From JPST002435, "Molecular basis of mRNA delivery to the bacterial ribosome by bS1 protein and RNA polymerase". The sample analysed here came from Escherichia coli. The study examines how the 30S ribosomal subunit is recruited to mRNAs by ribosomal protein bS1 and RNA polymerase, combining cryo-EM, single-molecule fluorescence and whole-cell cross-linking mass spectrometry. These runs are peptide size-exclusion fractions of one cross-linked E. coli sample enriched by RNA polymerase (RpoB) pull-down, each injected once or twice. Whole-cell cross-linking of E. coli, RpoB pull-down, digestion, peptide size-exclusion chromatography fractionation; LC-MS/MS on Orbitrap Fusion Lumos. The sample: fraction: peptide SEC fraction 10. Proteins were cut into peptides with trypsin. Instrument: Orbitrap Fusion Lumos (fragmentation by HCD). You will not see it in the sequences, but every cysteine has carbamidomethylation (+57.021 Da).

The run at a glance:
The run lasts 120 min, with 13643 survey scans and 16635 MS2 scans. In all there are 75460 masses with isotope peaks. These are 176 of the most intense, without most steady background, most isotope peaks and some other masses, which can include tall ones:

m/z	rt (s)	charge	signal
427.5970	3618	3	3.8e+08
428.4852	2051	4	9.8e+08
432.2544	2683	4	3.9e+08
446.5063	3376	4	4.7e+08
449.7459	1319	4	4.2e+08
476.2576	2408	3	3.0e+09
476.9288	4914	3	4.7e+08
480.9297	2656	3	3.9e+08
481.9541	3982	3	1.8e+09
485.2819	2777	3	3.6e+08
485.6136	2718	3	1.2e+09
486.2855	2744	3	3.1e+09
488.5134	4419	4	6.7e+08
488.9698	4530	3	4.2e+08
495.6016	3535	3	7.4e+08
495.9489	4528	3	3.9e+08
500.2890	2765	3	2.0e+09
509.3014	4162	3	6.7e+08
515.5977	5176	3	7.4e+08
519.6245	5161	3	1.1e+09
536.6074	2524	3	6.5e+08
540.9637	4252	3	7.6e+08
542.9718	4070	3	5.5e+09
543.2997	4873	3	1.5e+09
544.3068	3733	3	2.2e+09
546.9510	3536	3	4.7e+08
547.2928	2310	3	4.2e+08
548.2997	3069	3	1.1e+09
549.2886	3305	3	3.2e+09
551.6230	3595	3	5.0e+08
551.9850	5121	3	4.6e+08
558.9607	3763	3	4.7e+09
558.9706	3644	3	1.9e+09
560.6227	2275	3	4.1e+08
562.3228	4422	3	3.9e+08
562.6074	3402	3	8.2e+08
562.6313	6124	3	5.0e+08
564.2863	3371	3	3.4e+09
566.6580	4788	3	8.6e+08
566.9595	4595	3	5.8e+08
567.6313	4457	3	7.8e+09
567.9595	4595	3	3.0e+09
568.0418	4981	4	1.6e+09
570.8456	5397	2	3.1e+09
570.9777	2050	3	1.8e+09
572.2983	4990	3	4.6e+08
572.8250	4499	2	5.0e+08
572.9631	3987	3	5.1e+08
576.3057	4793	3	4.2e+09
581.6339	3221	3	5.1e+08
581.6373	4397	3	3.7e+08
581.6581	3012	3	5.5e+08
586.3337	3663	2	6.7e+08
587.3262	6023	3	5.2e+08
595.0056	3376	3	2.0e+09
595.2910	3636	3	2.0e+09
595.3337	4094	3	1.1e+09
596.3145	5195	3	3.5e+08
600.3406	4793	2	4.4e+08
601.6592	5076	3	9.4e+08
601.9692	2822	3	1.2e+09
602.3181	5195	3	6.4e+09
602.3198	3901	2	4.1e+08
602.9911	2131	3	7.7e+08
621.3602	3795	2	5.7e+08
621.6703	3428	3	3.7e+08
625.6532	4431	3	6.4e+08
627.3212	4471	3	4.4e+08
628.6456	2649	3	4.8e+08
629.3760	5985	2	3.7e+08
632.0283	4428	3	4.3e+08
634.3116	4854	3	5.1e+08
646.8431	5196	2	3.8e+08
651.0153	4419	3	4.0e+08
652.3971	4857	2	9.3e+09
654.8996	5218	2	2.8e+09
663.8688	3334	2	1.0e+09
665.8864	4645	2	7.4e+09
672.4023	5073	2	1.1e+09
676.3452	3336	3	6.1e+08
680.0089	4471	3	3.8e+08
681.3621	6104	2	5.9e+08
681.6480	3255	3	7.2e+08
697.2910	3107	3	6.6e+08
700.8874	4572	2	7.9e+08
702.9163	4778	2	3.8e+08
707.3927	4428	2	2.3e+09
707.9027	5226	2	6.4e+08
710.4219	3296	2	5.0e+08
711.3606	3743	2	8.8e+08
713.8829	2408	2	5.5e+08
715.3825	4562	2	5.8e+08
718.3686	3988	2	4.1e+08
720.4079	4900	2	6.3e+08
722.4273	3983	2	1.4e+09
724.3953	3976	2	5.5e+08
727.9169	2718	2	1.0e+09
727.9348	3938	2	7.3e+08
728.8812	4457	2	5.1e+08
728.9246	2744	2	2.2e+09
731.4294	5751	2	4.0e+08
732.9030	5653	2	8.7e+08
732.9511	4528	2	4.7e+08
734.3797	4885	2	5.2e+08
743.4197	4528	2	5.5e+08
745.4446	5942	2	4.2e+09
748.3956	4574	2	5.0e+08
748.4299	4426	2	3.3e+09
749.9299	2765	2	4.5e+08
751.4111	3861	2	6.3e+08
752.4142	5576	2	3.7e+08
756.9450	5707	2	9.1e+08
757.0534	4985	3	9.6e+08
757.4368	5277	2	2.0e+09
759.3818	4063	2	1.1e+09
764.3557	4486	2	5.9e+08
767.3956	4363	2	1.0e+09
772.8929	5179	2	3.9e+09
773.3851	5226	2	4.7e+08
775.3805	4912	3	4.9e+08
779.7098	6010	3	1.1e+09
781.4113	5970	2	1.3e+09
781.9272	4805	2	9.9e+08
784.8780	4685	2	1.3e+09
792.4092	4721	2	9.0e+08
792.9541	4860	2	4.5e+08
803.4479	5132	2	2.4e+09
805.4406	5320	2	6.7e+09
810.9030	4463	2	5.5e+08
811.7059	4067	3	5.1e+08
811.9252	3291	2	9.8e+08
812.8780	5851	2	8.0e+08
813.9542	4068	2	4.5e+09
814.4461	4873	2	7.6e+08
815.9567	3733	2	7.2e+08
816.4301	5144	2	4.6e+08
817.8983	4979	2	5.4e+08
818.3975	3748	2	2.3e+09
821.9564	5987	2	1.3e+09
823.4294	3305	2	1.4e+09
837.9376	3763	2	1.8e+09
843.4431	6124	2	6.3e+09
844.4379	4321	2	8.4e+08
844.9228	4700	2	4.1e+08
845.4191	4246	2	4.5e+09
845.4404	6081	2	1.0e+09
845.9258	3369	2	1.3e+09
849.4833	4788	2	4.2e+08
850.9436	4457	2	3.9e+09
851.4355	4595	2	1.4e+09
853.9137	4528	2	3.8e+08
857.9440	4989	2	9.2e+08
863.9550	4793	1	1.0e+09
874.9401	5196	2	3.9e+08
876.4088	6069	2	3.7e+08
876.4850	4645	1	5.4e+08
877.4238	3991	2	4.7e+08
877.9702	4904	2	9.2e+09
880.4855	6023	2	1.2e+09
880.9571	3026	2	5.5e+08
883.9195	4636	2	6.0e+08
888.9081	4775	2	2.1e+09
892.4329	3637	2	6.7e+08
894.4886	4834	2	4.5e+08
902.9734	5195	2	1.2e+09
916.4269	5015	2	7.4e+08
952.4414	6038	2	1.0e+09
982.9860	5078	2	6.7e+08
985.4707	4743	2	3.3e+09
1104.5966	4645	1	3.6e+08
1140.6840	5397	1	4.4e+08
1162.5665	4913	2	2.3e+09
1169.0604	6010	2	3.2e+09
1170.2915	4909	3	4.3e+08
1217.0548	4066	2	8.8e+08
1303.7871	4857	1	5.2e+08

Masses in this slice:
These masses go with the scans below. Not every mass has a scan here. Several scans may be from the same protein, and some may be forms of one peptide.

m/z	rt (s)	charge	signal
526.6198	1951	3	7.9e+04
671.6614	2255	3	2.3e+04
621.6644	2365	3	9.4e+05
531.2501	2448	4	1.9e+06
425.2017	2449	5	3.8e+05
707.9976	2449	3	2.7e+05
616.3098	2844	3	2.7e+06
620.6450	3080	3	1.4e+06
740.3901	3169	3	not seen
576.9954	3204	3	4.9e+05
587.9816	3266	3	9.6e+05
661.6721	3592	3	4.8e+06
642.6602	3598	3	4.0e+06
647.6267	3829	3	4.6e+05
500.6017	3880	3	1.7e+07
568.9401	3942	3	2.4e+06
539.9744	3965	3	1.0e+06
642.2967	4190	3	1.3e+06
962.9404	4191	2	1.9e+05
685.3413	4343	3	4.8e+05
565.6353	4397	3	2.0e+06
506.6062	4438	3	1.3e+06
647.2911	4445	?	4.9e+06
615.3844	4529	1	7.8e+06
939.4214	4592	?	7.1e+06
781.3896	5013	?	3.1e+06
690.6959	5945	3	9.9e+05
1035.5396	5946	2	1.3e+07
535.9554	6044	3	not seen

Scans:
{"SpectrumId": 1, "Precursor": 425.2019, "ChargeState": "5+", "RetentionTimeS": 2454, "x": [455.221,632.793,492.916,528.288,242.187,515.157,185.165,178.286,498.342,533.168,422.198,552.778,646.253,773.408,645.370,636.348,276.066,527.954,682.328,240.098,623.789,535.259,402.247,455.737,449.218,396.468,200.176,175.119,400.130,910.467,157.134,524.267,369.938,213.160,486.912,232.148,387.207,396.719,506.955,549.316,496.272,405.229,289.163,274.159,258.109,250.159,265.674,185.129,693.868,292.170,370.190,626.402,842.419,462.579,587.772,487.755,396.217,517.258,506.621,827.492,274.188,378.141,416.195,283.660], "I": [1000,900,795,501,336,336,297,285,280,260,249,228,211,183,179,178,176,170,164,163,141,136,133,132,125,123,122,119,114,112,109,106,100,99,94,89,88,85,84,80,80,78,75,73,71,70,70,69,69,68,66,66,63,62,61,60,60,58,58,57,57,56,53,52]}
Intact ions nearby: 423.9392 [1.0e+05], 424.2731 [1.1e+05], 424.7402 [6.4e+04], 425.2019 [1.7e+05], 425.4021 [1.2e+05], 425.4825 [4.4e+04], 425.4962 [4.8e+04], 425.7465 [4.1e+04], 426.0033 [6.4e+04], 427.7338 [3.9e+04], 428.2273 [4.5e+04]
Sequences that fit:
1. EQCDLLVCGHHHSFINR, probability 99%
Protein: Universal stress protein D (uspD, P67090)
Interpreted peaks: 175.119 -> y1, 185.165 -> internal LV-CO, 213.160 -> internal LV, 240.098 -> b2-H2O, 258.109 -> b2, 276.066 -> internal CD, 289.163 -> y2, 387.207 -> y6++, 400.130 -> b3-H2O, 402.247 -> y3, 422.198 -> y10+++, 455.221 -> y11+++, 455.737 -> y7++, 492.916 -> y12+++, 515.157 -> b4-H2O, 524.267 -> y8++, 533.168 -> b4, 549.316 -> y4, 552.778 -> y9++, 623.789 -> y10-H2O++, 632.793 -> y10++, 636.348 -> y5, 646.253 -> b5, 682.328 -> y11++, 773.408 -> y6, 910.467 -> y7

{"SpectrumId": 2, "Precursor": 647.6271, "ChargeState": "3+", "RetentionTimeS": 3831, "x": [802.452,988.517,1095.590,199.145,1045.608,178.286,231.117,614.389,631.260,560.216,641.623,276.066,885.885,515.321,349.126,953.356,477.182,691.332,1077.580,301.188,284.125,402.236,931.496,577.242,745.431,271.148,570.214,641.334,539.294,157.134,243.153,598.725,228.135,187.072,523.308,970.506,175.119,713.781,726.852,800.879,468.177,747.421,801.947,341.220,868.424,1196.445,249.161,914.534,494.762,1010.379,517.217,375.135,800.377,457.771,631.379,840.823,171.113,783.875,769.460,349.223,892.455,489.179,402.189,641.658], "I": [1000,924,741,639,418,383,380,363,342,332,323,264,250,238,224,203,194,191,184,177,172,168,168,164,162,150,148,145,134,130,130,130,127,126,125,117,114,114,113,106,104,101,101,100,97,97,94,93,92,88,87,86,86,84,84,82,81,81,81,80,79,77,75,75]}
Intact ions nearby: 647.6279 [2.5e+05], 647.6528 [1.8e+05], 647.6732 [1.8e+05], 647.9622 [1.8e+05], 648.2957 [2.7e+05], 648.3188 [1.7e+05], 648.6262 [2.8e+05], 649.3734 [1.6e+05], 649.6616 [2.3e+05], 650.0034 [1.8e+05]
Sequences that fit:
1. AVADFEYEMQLAHM(+15.99)NR, probability 35%
2. AVADFEYEM(+15.99)QLAHMNR, probability 25%
3. something unlisted, probability 40%
Protein: Phosphopantetheine adenylyltransferase (coaD, P0A6I7), if the peptide is right
Interpreted peaks under the best match: 171.113 -> b2, 175.119 -> y1, 641.623 -> precursor-H2O+++, 868.424 -> y7-NH3, 885.885 -> y14++

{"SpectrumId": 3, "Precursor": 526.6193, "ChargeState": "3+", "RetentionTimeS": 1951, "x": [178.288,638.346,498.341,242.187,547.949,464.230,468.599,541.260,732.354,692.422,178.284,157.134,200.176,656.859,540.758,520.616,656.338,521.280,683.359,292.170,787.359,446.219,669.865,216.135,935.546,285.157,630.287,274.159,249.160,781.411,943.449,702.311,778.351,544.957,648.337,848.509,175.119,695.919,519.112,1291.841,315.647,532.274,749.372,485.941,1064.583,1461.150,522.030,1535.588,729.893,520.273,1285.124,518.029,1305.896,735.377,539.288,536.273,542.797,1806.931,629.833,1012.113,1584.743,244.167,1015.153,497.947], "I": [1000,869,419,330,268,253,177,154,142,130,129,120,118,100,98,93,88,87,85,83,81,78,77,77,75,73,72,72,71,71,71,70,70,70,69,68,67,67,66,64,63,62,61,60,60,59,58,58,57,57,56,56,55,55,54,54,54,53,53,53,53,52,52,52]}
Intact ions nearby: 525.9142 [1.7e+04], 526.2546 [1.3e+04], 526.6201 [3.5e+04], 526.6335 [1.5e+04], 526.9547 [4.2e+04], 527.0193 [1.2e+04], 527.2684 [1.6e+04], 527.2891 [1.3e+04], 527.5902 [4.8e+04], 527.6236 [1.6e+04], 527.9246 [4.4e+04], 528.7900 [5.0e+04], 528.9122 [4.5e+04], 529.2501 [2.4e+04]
Sequences that fit:
1. SSKPNESGVGHPILR, probability 99%
Protein: Type I restriction enzyme EcoKI specificity subunit (hsdS, P05719)
Interpreted peaks: 175.119 -> y1, 285.157 -> b3-H2O, 468.599 -> y13+++, 498.341 -> y4, 520.616 -> precursor-H2O+++, 540.758 -> b11++, 629.833 -> y12-NH3++, 638.346 -> y12++, 692.422 -> y6, 787.359 -> b8, 848.509 -> y8, 935.546 -> y9, 943.449 -> b10, 1064.583 -> y10

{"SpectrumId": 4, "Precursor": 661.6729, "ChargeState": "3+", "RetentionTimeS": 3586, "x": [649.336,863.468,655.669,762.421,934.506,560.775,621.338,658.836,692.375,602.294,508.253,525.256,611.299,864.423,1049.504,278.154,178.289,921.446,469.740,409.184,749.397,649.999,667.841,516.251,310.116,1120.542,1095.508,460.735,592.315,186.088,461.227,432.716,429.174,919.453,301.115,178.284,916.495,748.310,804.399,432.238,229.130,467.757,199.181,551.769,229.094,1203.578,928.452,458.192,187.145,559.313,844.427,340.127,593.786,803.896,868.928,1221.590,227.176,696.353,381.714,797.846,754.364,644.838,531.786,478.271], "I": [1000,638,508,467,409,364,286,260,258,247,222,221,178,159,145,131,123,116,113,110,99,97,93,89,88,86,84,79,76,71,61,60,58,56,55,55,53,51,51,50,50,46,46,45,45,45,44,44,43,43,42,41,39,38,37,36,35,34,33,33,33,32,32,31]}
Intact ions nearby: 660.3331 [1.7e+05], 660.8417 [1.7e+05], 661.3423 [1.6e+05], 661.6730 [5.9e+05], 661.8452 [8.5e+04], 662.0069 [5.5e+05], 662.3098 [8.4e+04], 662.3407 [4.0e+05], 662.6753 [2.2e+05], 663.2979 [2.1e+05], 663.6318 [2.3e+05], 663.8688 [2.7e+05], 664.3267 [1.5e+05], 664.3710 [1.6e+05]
Sequences that fit:
1. N(+0.98)GHVVIAGDGQATLGNTVMK, probability 99%
Protein: ATP-dependent protease subunit HslV (hslV, P0A7C0)
Interpreted peaks: 186.088 -> internal GQ, 278.154 -> y2, 301.115 -> internal DGQ, 310.116 -> b3, 381.714 -> y7++, 409.184 -> b4, 432.238 -> y8++, 432.716 -> b9++, 461.227 -> b10++, 467.757 -> y9++, 478.271 -> y4, 508.253 -> b5, 516.251 -> b11-H2O++, 525.256 -> b11++, 531.786 -> y10++, 551.769 -> b12-H2O++, 560.775 -> b12++, 592.315 -> y5, 602.294 -> b13-H2O++, 611.299 -> b13++, 621.338 -> b6, 649.336 -> y6, 655.669 -> precursor-H2O+++, 658.836 -> b14-H2O++, 667.841 -> b14++, 692.375 -> b7, 696.353 -> b15++, 749.397 -> b8, 762.421 -> y7, 803.896 -> b17++, 804.399 -> b17++ isotope, 844.427 -> b18-H2O++, 863.468 -> y8, 864.423 -> b9, 916.495 -> y9-H2O, 921.446 -> b10, 934.506 -> y9, 1049.504 -> b11, 1120.542 -> b12, 1203.578 -> b13-H2O, 1221.590 -> b13

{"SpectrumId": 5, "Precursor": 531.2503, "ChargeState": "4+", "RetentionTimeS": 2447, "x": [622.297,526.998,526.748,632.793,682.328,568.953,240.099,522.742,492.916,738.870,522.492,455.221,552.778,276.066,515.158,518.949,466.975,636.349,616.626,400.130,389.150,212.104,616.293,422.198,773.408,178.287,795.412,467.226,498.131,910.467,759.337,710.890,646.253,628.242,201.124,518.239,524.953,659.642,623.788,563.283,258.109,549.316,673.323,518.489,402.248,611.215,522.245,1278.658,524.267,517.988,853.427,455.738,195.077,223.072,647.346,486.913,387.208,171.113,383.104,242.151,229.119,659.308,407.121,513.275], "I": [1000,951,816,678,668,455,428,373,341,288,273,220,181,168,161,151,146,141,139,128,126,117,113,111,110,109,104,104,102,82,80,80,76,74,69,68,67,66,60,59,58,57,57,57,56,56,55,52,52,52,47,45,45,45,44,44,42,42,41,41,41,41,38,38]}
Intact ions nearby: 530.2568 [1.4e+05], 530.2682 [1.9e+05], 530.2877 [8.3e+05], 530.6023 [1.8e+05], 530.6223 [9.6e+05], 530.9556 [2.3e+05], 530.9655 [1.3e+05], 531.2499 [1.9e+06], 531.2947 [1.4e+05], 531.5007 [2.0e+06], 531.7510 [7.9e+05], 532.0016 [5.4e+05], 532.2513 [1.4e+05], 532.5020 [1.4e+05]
Same neutral mass as scan 1, in a different charge state and at about the same time. Recurring here: that scan's y7++, y8++, y9++, y10++, y10+++, y11++, y11+++ and y12+++.
Sequences that fit:
1. EQCDLLVCGHHHSFINR, probability 99%
Protein: Universal stress protein D (uspD, P67090)
Interpreted peaks: 201.124 -> internal DL-CO, 229.119 -> internal DL, 240.099 -> b2-H2O, 258.109 -> b2, 276.066 -> internal CD, 387.208 -> y6++, 389.150 -> internal CDL, 400.130 -> b3-H2O, 402.248 -> y3, 422.198 -> y10+++, 455.221 -> y11+++, 455.738 -> y7++, 466.975 -> y15++++, 467.226 -> y15++++ isotope, 492.916 -> y12+++, 515.158 -> b4-H2O, 524.267 -> y8++, 526.748 -> precursor-H2O++++, 526.998 -> precursor-NH3++++, 549.316 -> y4, 552.778 -> y9++, 568.953 -> y14+++, 622.297 -> y15+++, 623.788 -> y10-H2O++, 628.242 -> b5-H2O, 632.793 -> y10++, 636.349 -> y5, 646.253 -> b5, 673.323 -> y11-H2O++, 682.328 -> y11++, 738.870 -> y12++, 759.337 -> b6, 773.408 -> y6, 795.412 -> y13++, 910.467 -> y7

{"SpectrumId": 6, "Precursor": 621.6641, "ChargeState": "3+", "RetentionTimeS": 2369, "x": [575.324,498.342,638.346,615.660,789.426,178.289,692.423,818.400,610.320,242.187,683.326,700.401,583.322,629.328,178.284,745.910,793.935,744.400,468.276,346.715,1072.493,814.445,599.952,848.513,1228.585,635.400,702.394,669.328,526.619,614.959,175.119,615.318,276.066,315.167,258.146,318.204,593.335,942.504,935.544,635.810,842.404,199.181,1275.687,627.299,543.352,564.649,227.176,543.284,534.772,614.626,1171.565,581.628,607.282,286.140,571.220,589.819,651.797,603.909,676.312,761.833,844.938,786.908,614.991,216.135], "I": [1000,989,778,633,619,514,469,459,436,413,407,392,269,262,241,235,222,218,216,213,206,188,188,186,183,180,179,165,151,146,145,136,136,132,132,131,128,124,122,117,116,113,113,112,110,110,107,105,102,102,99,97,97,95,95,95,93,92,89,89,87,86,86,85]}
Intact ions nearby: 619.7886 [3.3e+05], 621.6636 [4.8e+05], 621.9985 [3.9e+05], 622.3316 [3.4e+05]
Compared with scan 3, the neutral mass is about 285.13 Da heavier. The peaks in common include that scan's y1, y4, y6, y8, y9 and y12++. Shifted by that mass, divided by the ion's charge: scan 3's b8 to 1072.493 (b11 here), b10 to 1228.585 (b13 here), b11++ to 683.326 (b14++ here).
Sequences that fit:
1. N(+0.98)GLSSKPNESGVGHPILR, probability 98%
Protein: Type I restriction enzyme EcoKI specificity subunit (hsdS, P05719)
Interpreted peaks: 175.119 -> y1, 199.181 -> internal IL-CO, 216.135 -> internal SK, 227.176 -> internal IL, 258.146 -> a3, 286.140 -> b3, 318.204 -> y5++, 346.715 -> y6++, 468.276 -> y9++, 498.342 -> y4, 526.619 -> y15+++, 583.322 -> y17+++, 589.819 -> y11++, 615.660 -> precursor-H2O+++, 635.400 -> y5, 638.346 -> y12++, 683.326 -> b14++, 692.423 -> y6, 702.394 -> y13++, 745.910 -> y14++, 789.426 -> y15++, 844.938 -> b17++, 848.513 -> y8, 935.544 -> y9, 1072.493 -> b11, 1171.565 -> b12, 1228.585 -> b13, 1275.687 -> y12

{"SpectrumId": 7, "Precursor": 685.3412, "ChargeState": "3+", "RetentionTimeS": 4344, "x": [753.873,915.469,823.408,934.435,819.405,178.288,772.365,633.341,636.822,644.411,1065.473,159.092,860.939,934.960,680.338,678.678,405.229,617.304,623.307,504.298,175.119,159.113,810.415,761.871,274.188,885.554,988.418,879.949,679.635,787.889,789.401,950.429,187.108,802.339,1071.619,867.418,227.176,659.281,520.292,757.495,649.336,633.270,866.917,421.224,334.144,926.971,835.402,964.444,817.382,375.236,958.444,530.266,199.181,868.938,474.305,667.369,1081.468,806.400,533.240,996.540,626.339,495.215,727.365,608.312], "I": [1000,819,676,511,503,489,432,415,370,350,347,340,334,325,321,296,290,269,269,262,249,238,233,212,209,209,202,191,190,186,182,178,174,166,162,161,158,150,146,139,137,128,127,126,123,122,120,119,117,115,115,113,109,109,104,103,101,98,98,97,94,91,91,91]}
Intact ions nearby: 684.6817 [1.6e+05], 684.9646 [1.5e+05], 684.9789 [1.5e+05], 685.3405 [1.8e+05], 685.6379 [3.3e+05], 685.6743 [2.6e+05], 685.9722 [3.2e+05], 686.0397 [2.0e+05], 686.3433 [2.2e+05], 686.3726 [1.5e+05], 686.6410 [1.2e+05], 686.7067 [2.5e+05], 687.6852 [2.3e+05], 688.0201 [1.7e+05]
Sequences that fit:
1. SVM(+15.99)TLFSGPTDIYSHQVR, probability 99%
Protein: Stringent starvation protein A (sspA, P0ACA5)
Interpreted peaks: 159.113 -> a2, 175.119 -> y1, 187.108 -> b2, 274.188 -> y2, 334.144 -> b3, 530.266 -> b5-H2O, 608.312 -> y10++, 623.307 -> y16+++, 626.339 -> y5, 636.822 -> y11++, 680.338 -> y12++, 753.873 -> y13++, 789.401 -> y6, 810.415 -> y14++, 860.939 -> y15++
Probably co-isolated: AGHEYTLWM(+15.99)DGEEVM(+15.99)VR [z=3] - 421.224 -> y3, 520.292 -> y4, 649.336 -> y5, 659.281 -> b6, 772.365 -> b7, 835.402 -> y7, 950.429 -> y8, 958.444 -> b8

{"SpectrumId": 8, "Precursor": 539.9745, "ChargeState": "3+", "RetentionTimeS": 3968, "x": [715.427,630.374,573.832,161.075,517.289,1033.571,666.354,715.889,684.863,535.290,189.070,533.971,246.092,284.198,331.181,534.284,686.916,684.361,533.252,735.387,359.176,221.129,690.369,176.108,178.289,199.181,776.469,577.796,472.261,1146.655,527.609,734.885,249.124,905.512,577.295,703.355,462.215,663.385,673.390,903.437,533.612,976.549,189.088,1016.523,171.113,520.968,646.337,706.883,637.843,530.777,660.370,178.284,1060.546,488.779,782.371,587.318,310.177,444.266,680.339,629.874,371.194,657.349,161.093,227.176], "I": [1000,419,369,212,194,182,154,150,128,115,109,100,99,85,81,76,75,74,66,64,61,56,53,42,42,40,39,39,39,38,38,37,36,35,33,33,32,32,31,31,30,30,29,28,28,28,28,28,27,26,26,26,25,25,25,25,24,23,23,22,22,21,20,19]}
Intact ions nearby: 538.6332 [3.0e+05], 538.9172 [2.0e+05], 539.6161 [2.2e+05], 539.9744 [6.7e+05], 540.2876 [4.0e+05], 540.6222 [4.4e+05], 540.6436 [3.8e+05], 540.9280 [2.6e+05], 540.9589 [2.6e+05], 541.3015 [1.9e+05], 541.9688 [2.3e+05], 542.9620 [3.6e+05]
Sequences that fit:
1. GMGLLIGAELKPQYK, probability 99%
Protein: Acetylornithine/succinyldiaminopimelate aminotransferase (argD, P18335)
Interpreted peaks: 161.075 -> a2, 171.113 -> internal GL, 189.070 -> b2, 199.181 -> internal LL-CO, 227.176 -> internal LL, 246.092 -> b3, 284.198 -> internal GLL, 310.177 -> y2, 331.181 -> a4, 359.176 -> b4, 371.194 -> internal IGAE, 444.266 -> a5, 472.261 -> b5, 488.779 -> y8++, 517.289 -> y9++, 520.968 -> y14+++, 533.971 -> precursor-H2O+++, 535.290 -> y4, 573.832 -> y10++, 630.374 -> y11++, 663.385 -> y5, 686.916 -> y12++, 715.427 -> y13++, 776.469 -> y6, 905.512 -> y7, 976.549 -> y8, 1033.571 -> y9, 1146.655 -> y10

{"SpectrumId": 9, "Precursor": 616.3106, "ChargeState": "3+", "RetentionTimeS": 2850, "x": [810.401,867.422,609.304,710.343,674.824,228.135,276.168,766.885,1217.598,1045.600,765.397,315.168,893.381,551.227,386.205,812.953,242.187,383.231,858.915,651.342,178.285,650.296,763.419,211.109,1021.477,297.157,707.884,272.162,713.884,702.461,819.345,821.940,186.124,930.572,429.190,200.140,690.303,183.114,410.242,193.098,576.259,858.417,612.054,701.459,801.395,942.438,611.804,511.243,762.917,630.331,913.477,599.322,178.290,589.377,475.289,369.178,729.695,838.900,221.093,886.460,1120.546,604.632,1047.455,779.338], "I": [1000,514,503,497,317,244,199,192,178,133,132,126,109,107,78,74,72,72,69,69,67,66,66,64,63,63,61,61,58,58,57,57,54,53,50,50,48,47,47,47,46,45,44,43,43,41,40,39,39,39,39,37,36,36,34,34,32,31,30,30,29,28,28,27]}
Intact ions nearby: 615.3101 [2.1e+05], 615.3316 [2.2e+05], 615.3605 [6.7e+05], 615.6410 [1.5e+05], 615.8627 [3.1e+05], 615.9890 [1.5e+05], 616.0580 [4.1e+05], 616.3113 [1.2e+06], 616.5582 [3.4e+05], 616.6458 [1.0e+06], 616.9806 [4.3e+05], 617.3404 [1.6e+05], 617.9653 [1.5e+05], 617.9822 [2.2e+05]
Sequences that fit:
1. INSLAMPVKNEVCDTR, probability 99%
Protein: Iron-sulfur cluster assembly protein SufD (sufD, P77689)
Interpreted peaks: 200.140 -> a2, 211.109 -> b2-NH3, 228.135 -> b2, 272.162 -> internal SLA, 276.168 -> y2, 297.157 -> b3-H2O, 315.168 -> b3, 386.205 -> internal NSLA, 410.242 -> b4-H2O, 511.243 -> y8++, 551.227 -> y4, 599.322 -> b11++, 609.304 -> y10++, 630.331 -> b6, 650.296 -> y5, 674.824 -> y11++, 710.343 -> y12++, 766.885 -> y13++, 779.338 -> y6, 801.395 -> y14-H2O++, 810.401 -> y14++, 858.417 -> y15-H2O++, 858.915 -> y15-NH3++, 867.422 -> y15++, 893.381 -> y7, 1021.477 -> y8, 1120.546 -> y9, 1217.598 -> y10
Probably co-isolated: HGYAFNELDLGKREPVTEEEK [z=4] - 429.190 -> b4, 576.259 -> b5, 690.303 -> b6, 819.345 -> b7, 1047.455 -> b9

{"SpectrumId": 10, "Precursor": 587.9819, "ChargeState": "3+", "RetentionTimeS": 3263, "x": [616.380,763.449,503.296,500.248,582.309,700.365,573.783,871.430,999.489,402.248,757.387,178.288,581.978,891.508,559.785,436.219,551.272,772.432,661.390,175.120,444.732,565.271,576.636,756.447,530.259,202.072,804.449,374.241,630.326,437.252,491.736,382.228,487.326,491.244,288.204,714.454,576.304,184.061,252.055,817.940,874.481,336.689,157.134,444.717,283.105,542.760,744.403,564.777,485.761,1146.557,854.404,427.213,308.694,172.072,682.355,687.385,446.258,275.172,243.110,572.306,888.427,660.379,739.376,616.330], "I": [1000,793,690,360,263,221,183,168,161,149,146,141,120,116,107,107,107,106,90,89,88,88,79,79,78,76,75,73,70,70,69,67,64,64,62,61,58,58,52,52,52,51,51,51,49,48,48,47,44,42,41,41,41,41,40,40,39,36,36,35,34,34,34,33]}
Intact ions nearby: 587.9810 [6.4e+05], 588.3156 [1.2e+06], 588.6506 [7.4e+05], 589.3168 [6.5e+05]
Sequences that fit:
1. GASKGEGLGNQFLTNIR, probability 99%
Protein: Ribosome-binding ATPase YchF (ychF, P0ABU3)
Interpreted peaks: 172.072 -> internal GN, 175.120 -> y1, 243.110 -> internal NQ, 288.204 -> y2, 308.694 -> y5++, 382.228 -> y6++, 402.248 -> y3, 427.213 -> b10-H2O++, 436.219 -> b10++, 437.252 -> y7-H2O++, 446.258 -> y7++, 491.244 -> b11-H2O++, 491.736 -> b11-NH3++, 500.248 -> b11++, 503.296 -> y4, 530.259 -> b6, 564.777 -> b12-H2O++, 565.271 -> b12-NH3++, 573.783 -> b12++, 581.978 -> precursor-H2O+++, 582.309 -> precursor-NH3+++, 616.380 -> y5, 630.326 -> b13++, 682.355 -> b8-H2O, 700.365 -> b8, 739.376 -> b9-H2O, 757.387 -> b9, 763.449 -> y6, 854.404 -> b10-NH3, 871.430 -> b10, 874.481 -> y7-NH3, 891.508 -> y7, 999.489 -> b11, 1146.557 -> b12

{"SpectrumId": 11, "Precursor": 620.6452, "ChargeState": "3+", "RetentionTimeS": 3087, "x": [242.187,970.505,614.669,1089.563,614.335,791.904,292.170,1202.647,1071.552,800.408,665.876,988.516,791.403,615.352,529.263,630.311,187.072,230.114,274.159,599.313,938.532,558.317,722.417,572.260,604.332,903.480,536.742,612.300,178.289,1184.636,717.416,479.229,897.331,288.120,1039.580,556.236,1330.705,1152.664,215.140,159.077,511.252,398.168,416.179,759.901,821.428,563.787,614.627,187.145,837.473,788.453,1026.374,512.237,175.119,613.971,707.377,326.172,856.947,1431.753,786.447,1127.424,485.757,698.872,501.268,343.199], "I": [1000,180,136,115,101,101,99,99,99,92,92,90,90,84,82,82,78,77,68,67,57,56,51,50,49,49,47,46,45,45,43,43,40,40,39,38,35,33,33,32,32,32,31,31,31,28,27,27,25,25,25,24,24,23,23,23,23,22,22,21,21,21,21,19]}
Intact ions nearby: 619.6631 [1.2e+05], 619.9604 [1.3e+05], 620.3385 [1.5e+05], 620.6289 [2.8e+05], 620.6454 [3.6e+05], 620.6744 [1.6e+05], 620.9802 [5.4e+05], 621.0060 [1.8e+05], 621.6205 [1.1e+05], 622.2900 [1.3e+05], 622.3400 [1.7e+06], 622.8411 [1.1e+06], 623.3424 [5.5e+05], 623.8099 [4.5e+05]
Sequences that fit:
1. M(+15.99)AERPEVQDALSAEGLK, probability 90%
Protein: Glutathione S-transferase GstA (gstA, P0A9D3)
Interpreted peaks: 242.187 -> y2-H2O, 479.229 -> b8++, 536.742 -> b9++, 572.260 -> b10++, 599.313 -> precursor-CH4SO+++, 604.332 -> y6, 717.416 -> y7, 788.453 -> y8, 821.428 -> y15++, 856.947 -> y16++, 903.480 -> y9

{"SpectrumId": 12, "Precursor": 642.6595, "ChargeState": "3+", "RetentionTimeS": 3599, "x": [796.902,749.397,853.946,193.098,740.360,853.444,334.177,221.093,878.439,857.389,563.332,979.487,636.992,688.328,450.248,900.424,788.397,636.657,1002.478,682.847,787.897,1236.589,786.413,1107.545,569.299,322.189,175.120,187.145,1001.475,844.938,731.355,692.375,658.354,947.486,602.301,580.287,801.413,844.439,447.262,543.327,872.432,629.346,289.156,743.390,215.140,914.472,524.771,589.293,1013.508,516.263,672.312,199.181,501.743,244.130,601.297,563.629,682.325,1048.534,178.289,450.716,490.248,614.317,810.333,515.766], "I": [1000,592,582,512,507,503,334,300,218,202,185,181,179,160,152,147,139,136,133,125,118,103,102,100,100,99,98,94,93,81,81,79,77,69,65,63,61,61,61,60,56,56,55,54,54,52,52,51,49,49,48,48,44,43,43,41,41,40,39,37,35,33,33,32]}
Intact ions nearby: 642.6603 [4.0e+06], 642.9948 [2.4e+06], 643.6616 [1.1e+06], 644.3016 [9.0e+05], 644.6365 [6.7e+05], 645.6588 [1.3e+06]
Sequences that fit:
1. GYILDKEQTEGELQFR, probability 99%
Protein: Type I restriction enzyme EcoKI endonuclease subunit (hsdR, P08956)
Interpreted peaks: 175.120 -> y1, 193.098 -> a2, 221.093 -> b2, 244.130 -> internal DK, 322.189 -> y2, 334.177 -> b3, 447.262 -> b4, 450.248 -> y3, 490.248 -> y8++, 515.766 -> b9-H2O++, 516.263 -> b9-NH3++, 524.771 -> b9++, 563.332 -> y4, 569.299 -> y14+++, 580.287 -> b10-H2O++, 589.293 -> b10++, 636.657 -> precursor-H2O+++, 636.992 -> precursor-NH3+++, 682.325 -> b12++, 682.847 -> y11++, 692.375 -> y5, 731.355 -> y12-H2O++, 740.360 -> y12++, 749.397 -> y6, 787.897 -> y13-H2O++, 788.397 -> y13-NH3++, 796.902 -> y13++, 801.413 -> b7-H2O, 844.439 -> y14-H2O++, 844.938 -> y14-NH3++, 853.444 -> y14++, 853.946 -> y14++ isotope, 878.439 -> y7, 947.486 -> b8, 979.487 -> y8, 1048.534 -> b9, 1107.545 -> y9, 1236.589 -> y10
Probably co-isolated: NHGYTVLDIQQDGPTIR [z=3] - 543.327 -> y5, 658.354 -> y6, 672.312 -> b6, 786.413 -> y7, 900.424 -> b8, 914.472 -> y8, 1013.508 -> b9

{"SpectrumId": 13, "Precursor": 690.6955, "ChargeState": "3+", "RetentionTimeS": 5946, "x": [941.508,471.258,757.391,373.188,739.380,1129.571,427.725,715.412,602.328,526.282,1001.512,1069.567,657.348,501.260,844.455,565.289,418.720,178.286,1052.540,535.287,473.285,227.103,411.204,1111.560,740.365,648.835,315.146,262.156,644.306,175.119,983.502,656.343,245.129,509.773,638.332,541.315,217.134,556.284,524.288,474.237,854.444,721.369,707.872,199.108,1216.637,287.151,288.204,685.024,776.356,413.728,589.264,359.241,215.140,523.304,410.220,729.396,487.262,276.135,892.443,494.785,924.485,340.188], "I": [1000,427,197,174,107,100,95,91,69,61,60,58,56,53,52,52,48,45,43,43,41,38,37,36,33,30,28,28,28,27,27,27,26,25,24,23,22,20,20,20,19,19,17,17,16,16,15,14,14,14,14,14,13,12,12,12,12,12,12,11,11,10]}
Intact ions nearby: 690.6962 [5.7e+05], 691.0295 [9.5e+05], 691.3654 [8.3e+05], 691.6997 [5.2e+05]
Sequences that fit:
1. QWIIDTPFQPELENAIR, probability 99%
Protein: Phosphoenolpyruvate synthase (ppsA, P23538)
Interpreted peaks: 175.119 -> y1, 199.108 -> internal TP, 217.134 -> internal PF-CO, 227.103 -> internal PE, 245.129 -> internal PF, 276.135 -> internal FQ, 287.151 -> a2, 288.204 -> y2, 315.146 -> b2, 340.188 -> internal PEL, 359.241 -> y3, 373.188 -> internal PFQ, 410.220 -> b3-H2O, 411.204 -> b3-NH3, 413.728 -> y7-H2O++, 471.258 -> y8++, 473.285 -> y4, 474.237 -> internal TPFQ, 523.304 -> b4-H2O, 524.288 -> b4-NH3, 526.282 -> y9-H2O++, 535.287 -> y9++, 541.315 -> b4, 602.328 -> y5, 638.332 -> b5-H2O, 648.835 -> y11-NH3++, 656.343 -> b5, 657.348 -> y11++, 685.024 -> precursor-NH3+++, 707.872 -> y12++, 715.412 -> y6, 729.396 -> a6, 739.380 -> b6-H2O, 740.365 -> b6-NH3, 757.391 -> b6, 844.455 -> y7, 854.444 -> b7, 924.485 -> y8-NH3, 941.508 -> y8, 983.502 -> b8-H2O, 1001.512 -> b8, 1052.540 -> y9-NH3, 1069.567 -> y9, 1111.560 -> b9-H2O, 1129.571 -> b9, 1216.637 -> y10

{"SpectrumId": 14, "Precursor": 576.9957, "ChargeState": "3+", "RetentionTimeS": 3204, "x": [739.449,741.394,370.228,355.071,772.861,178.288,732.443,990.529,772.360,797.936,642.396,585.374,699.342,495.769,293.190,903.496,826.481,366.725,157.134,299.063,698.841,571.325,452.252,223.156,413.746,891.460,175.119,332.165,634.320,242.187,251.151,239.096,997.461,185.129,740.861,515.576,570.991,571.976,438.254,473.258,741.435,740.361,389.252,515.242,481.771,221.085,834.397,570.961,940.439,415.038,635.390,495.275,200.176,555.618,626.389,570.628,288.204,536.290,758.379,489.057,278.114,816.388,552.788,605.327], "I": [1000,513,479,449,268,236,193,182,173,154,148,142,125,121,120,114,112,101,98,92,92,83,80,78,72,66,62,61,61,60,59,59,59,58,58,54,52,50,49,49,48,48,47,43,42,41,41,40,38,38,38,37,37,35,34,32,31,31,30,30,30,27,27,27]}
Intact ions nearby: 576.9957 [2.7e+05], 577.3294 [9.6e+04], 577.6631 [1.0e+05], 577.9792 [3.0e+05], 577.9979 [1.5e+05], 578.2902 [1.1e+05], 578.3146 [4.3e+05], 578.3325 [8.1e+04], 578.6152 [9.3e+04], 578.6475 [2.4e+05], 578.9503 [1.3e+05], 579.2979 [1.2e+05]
Sequences that fit:
1. IKADVVNYSPGPVITR, probability 99%
Protein: DNA translocase FtsK (ftsK, Q8X5H9)
Interpreted peaks: 175.119 -> y1, 242.187 -> b2, 278.114 -> internal NY, 293.190 -> y5++, 370.228 -> y7++, 389.252 -> y3, 413.746 -> y8++, 452.252 -> b8++, 495.275 -> y9++, 495.769 -> b9++, 570.991 -> precursor-H2O+++, 571.325 -> precursor-NH3+++, 585.374 -> y5, 626.389 -> b6, 642.396 -> y6, 739.449 -> y7, 826.481 -> y8, 903.496 -> b8, 990.529 -> b9

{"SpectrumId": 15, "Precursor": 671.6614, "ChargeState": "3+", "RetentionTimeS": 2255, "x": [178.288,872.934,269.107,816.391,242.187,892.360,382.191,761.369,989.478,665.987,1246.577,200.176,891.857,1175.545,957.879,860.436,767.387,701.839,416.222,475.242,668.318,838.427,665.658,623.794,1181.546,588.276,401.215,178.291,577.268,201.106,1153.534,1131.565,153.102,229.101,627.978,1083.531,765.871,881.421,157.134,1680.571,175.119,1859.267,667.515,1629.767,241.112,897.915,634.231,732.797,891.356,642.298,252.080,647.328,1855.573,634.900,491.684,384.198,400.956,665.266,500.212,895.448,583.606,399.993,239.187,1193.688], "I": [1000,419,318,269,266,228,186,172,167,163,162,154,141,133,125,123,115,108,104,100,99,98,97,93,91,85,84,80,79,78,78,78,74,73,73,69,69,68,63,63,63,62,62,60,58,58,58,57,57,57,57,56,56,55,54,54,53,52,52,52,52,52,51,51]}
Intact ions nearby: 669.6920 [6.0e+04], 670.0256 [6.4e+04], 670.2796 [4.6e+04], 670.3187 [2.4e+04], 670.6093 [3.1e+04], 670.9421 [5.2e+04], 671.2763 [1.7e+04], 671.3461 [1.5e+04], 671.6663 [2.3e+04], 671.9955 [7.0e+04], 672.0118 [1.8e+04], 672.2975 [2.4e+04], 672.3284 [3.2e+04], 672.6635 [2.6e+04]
Sequences that fit:
1. MHITQGVAGEEVNTAHYR, probability 99%
Protein: Iron-sulfur cluster assembly protein SufD (sufD, P77689)
Interpreted peaks: 175.119 -> y1, 241.112 -> a2, 269.107 -> b2, 382.191 -> b3, 384.198 -> b7++, 475.242 -> y3, 577.268 -> b11++, 588.276 -> y10++, 623.794 -> y11++, 627.978 -> y17+++, 647.328 -> y5, 665.658 -> precursor-H2O+++, 665.987 -> precursor-NH3+++, 668.318 -> b6, 701.839 -> y13++, 761.369 -> y6, 765.871 -> y14++, 767.387 -> b7, 816.391 -> y15++, 838.427 -> b8, 860.436 -> y7, 872.934 -> y16++, 895.448 -> b9, 989.478 -> y8, 1153.534 -> b11, 1175.545 -> y10, 1246.577 -> y11

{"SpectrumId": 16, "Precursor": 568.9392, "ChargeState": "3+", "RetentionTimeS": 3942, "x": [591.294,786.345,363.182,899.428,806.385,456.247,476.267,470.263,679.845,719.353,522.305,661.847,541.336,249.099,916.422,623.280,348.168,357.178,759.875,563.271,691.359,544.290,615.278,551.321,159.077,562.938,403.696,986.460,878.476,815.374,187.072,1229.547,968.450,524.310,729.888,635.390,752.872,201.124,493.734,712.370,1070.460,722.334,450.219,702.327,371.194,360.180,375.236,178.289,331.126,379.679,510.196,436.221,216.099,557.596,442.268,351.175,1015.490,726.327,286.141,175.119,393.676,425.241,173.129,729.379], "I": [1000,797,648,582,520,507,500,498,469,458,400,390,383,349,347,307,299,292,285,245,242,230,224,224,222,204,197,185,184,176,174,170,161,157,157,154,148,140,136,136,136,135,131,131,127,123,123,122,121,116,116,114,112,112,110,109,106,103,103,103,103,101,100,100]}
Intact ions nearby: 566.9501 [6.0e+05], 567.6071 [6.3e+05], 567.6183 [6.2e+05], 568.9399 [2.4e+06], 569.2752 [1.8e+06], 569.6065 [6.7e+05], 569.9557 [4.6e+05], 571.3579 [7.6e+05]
Sequences that fit:
1. DAADHIYLSQDLGMR, probability 99%
Protein: Alpha-D-glucose 1-phosphate phosphatase YihX (yihX, P0A8Y3)
Interpreted peaks: 159.077 -> a2, 173.129 -> internal LS-CO, 175.119 -> y1, 187.072 -> b2, 201.124 -> internal LS, 216.099 -> internal SQ, 286.141 -> internal DLG, 331.126 -> internal SQD, 351.175 -> y6-H2O++, 357.178 -> internal QDL, 360.180 -> y6++, 363.182 -> y3, 393.676 -> b7++, 403.696 -> y7++, 450.219 -> b8++, 476.267 -> y4, 493.734 -> b9++, 510.196 -> b5, 562.938 -> precursor-H2O+++, 563.271 -> precursor-H2O+++ isotope, 591.294 -> y5, 615.278 -> b11++, 623.280 -> b6, 702.327 -> y6-NH3, 719.353 -> y6, 759.875 -> y13++, 786.345 -> b7, 806.385 -> y7, 899.428 -> b8, 968.450 -> b9-H2O, 986.460 -> b9, 1229.547 -> b11

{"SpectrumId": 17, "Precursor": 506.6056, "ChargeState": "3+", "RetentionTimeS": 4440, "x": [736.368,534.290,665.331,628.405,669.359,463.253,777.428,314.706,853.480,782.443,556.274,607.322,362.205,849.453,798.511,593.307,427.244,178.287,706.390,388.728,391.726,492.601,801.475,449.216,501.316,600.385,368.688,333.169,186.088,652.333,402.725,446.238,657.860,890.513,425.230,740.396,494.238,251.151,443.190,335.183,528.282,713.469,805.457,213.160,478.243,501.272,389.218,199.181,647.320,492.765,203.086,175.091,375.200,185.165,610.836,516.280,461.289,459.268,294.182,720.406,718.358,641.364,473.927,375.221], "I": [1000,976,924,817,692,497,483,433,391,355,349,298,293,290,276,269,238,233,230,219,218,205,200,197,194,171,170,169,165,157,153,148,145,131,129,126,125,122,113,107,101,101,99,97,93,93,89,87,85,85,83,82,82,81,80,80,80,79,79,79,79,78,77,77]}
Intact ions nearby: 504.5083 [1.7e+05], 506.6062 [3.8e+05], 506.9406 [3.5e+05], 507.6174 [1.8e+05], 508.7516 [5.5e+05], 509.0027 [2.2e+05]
Sequences that fit:
1. GQQEILLAMATGTGK, probability 99%
Protein: Type I restriction enzyme EcoKI endonuclease subunit (hsdR, P08956)
Interpreted peaks: 175.091 -> internal AM-CO, 186.088 -> b2, 203.086 -> internal AM, 333.169 -> y7++, 362.205 -> y4, 368.688 -> y8++, 425.230 -> y9++, 443.190 -> b4, 463.253 -> y5, 516.280 -> y6-H2O, 528.282 -> a5, 534.290 -> y6, 556.274 -> b5, 641.364 -> a6, 647.320 -> y7-H2O, 652.333 -> b6-NH3, 657.860 -> y13-H2O++, 665.331 -> y7, 669.359 -> b6, 718.358 -> y8-H2O, 736.368 -> y8, 782.443 -> b7, 849.453 -> y9, 853.480 -> b8

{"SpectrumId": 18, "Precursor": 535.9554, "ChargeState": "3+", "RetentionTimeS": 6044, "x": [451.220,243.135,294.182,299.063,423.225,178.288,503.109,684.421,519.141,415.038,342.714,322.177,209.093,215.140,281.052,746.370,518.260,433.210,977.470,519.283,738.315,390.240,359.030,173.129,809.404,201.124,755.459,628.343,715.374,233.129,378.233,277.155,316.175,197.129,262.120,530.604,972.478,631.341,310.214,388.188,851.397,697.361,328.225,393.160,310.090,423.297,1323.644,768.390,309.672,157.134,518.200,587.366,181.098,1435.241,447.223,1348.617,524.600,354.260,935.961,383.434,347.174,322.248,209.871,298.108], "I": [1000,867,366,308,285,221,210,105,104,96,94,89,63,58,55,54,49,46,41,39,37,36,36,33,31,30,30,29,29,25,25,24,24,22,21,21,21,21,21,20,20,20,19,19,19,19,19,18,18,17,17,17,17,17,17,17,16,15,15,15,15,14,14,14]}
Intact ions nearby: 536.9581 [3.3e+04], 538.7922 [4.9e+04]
Sequences that fit:
1. SLVDCYLAPLLWR, probability 55%
2. something unlisted, probability 45%
Protein: Stringent starvation protein A (sspA, P0ACA5), if the peptide is right
Interpreted peaks: 173.129 -> a2, 201.124 -> b2, 342.714 -> y5++, 378.233 -> y6++, 587.366 -> y4, 684.421 -> y5, 738.315 -> b6, 755.459 -> y6, 851.397 -> b7

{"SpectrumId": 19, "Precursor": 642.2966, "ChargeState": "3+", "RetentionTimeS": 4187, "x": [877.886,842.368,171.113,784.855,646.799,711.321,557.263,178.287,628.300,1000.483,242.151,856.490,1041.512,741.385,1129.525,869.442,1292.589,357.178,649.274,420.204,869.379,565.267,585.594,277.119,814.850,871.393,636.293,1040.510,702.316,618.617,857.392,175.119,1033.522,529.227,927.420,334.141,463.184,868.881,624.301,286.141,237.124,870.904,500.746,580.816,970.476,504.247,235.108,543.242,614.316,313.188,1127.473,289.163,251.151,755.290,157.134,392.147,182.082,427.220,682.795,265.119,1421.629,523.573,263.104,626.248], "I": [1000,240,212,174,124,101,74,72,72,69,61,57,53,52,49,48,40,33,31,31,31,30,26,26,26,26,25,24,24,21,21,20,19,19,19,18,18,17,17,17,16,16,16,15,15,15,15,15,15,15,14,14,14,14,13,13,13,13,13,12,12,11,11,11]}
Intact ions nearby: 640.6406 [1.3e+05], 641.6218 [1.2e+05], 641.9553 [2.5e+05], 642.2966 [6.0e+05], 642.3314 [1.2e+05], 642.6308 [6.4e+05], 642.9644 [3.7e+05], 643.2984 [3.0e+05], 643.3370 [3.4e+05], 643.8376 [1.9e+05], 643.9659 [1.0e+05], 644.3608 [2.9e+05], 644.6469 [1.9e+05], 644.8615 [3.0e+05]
Sequences that fit:
1. AVADFEYEMQLAHMNR, probability 99%
Protein: Phosphopantetheine adenylyltransferase (coaD, P0A6I7)
Interpreted peaks: 171.113 -> b2, 175.119 -> y1, 235.108 -> internal DF-CO, 242.151 -> b3, 263.104 -> internal DF, 277.119 -> internal FE, 286.141 -> internal VAD, 289.163 -> y2, 313.188 -> internal QLA, 334.141 -> internal ADF, 357.178 -> b4, 392.147 -> internal DFE, 420.204 -> y3, 463.184 -> internal ADFE, 500.746 -> y8++, 504.247 -> b5, 557.263 -> y4, 565.267 -> y9++, 585.594 -> y14+++, 618.617 -> y15+++, 628.300 -> y5, 636.293 -> precursor-H2O+++, 646.799 -> y10++, 702.316 -> y11-H2O++, 711.321 -> y11++, 741.385 -> y6, 784.855 -> y12++, 842.368 -> y13++, 868.881 -> y14-H2O++, 869.379 -> y14-NH3++, 869.442 -> y7, 877.886 -> y14++, 927.420 -> y15++, 1000.483 -> y8, 1129.525 -> y9, 1292.589 -> y10, 1421.629 -> y11

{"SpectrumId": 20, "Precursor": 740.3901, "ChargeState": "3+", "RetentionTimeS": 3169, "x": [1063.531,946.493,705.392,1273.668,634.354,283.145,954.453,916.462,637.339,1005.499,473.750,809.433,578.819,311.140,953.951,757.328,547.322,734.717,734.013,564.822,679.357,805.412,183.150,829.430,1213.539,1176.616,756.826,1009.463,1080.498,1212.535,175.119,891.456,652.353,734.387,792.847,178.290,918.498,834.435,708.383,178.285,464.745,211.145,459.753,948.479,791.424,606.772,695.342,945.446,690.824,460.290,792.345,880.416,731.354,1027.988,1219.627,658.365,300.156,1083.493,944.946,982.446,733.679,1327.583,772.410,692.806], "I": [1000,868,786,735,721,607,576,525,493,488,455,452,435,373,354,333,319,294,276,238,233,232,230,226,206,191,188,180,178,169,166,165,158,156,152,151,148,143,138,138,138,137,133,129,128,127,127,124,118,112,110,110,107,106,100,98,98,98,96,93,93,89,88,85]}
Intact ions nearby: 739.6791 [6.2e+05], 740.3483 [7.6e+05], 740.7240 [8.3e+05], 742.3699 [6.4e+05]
Sequences that fit:
1. RVFAYATHPIFSGNAANNLR, probability 99%
Protein: Ribose-phosphate pyrophosphokinase (prs, P0A719)
Interpreted peaks: 175.119 -> y1, 183.150 -> internal PI-CO, 211.145 -> internal PI, 464.745 -> b8-H2O++, 473.750 -> b8++, 578.819 -> b10++, 652.353 -> b11++, 658.365 -> y6, 708.383 -> b6, 734.387 -> precursor-H2O+++, 734.717 -> precursor-NH3+++, 772.410 -> y7, 791.424 -> b7-H2O, 809.433 -> b7, 829.430 -> y8, 916.462 -> y9, 918.498 -> a8, 946.493 -> b8, 1063.531 -> y10, 1176.616 -> y11, 1273.668 -> y12
Probably co-isolated: YFFSSHVNTEGGGEASSTAIR [z=3] - 311.140 -> b2, 460.290 -> y4, 547.322 -> y5, 634.354 -> y6, 705.392 -> y7, 834.435 -> y8, 891.456 -> y9, 948.479 -> y10, 982.446 -> b8, 1005.499 -> y11, 1083.493 -> b9, 1212.535 -> b10

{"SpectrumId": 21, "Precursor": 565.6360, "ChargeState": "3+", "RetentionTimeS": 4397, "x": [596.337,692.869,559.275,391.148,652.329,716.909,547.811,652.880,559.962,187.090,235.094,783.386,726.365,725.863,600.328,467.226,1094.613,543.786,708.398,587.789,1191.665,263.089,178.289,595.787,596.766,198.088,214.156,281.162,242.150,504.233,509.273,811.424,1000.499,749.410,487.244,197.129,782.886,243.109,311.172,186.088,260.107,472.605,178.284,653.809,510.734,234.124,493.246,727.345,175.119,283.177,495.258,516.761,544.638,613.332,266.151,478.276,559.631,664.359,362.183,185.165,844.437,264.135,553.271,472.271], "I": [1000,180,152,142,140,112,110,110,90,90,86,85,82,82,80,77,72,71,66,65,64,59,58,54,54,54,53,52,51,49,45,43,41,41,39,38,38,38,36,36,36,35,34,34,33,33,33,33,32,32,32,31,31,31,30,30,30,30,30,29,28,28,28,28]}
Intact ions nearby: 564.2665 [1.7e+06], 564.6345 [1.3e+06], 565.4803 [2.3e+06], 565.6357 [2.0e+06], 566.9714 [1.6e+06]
Sequences that fit:
1. MMQLPPWTSHVIVR, probability 90%
Protein: Replication restart protein PriA (priA, P17888)
Interpreted peaks: 175.119 -> y1, 214.156 -> internal QL-CO, 235.094 -> a2, 242.150 -> internal QL, 260.107 -> internal MQ, 263.089 -> b2, 391.148 -> b3, 478.276 -> y12+++, 504.233 -> b4, 547.811 -> y9++, 559.631 -> precursor-H2O+++, 559.962 -> precursor-NH3+++, 596.337 -> y10++, 596.766 -> b10-NH3++, 652.880 -> y11++, 708.398 -> y12-NH3++, 716.909 -> y12++, 1094.613 -> y9, 1191.665 -> y10

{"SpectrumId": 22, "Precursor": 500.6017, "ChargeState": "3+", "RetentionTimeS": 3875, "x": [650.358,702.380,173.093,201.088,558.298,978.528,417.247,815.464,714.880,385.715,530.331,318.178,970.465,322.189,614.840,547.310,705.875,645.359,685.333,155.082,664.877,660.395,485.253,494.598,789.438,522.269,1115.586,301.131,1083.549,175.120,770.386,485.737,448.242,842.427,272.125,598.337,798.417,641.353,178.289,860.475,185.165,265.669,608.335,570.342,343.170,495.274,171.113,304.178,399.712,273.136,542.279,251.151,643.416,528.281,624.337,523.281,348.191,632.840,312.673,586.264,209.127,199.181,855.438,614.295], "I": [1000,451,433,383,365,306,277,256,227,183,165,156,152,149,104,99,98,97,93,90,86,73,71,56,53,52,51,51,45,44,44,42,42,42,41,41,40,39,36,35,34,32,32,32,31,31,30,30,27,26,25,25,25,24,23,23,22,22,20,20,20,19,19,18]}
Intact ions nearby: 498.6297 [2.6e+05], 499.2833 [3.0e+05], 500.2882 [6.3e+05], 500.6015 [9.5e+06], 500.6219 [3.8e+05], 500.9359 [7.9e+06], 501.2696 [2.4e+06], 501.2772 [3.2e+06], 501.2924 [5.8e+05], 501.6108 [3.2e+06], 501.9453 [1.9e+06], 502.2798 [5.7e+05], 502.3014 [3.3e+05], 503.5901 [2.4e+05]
Sequences that fit: none found

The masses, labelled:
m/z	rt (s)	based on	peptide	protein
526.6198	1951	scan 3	SSKPNESGVGHPILR	hsdS
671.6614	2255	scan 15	MHITQGVAGEEVNTAHYR	sufD
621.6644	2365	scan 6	N(+0.98)GLSSKPNESGVGHPILR	hsdS
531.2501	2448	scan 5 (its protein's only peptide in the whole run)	EQCDLLVCGHHHSFINR	uspD (rests on one peptide)
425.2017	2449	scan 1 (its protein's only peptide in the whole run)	EQCDLLVCGHHHSFINR	uspD (rests on one peptide)
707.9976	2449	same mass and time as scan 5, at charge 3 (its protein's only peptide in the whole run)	EQCDLLVCGHHHSFINR	uspD (rests on one peptide)
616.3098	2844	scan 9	INSLAMPVKNEVCDTR	sufD
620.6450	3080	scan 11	M(+15.99)AERPEVQDALSAEGLK	gstA
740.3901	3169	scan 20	RVFAYATHPIFSGNAANNLR	prs
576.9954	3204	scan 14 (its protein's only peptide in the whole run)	IKADVVNYSPGPVITR	ftsK (rests on one peptide)
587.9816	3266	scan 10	GASKGEGLGNQFLTNIR	ychF
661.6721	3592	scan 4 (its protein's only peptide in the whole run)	N(+0.98)GHVVIAGDGQATLGNTVMK	hslV (rests on one peptide)
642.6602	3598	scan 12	GYILDKEQTEGELQFR	hsdR
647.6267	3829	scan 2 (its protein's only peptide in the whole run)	AVADFEYEMQLAHM(+15.99)NR (only a guess)	coaD, if the peptide is right (rests on one peptide)
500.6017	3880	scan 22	unknown	-
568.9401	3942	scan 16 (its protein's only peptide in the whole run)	DAADHIYLSQDLGMR	yihX (rests on one peptide)
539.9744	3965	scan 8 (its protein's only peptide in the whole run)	GMGLLIGAELKPQYK	argD (rests on one peptide)
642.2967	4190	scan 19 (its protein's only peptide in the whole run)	AVADFEYEMQLAHMNR	coaD (rests on one peptide)
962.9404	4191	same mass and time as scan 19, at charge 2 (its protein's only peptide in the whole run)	AVADFEYEMQLAHMNR	coaD (rests on one peptide)
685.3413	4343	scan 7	SVM(+15.99)TLFSGPTDIYSHQVR	sspA
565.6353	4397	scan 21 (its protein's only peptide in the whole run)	MMQLPPWTSHVIVR	priA (rests on one peptide)
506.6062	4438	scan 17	GQQEILLAMATGTGK	hsdR
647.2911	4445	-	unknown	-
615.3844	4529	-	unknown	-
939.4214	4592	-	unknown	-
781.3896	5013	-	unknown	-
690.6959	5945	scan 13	QWIIDTPFQPELENAIR	ppsA
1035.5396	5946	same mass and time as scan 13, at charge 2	QWIIDTPFQPELENAIR	ppsA
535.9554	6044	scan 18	SLVDCYLAPLLWR (uncertain)	sspA, if the peptide is right

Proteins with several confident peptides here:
- Scans 3 and 6: 2 peptides of Type I restriction enzyme EcoKI specificity subunit (hsdS, P05719). These scans cover residues 237-254 of its 464 residues.
- Scans 9 and 15: 2 peptides of Iron-sulfur cluster assembly protein SufD (sufD, P77689). These scans cover residues 155-172 and 270-285 of its 423 residues.
- Scans 12 and 17: 2 peptides of Type I restriction enzyme EcoKI endonuclease subunit (hsdR, P08956). These scans cover residues 463-477 and 579-594 of its 1170 residues.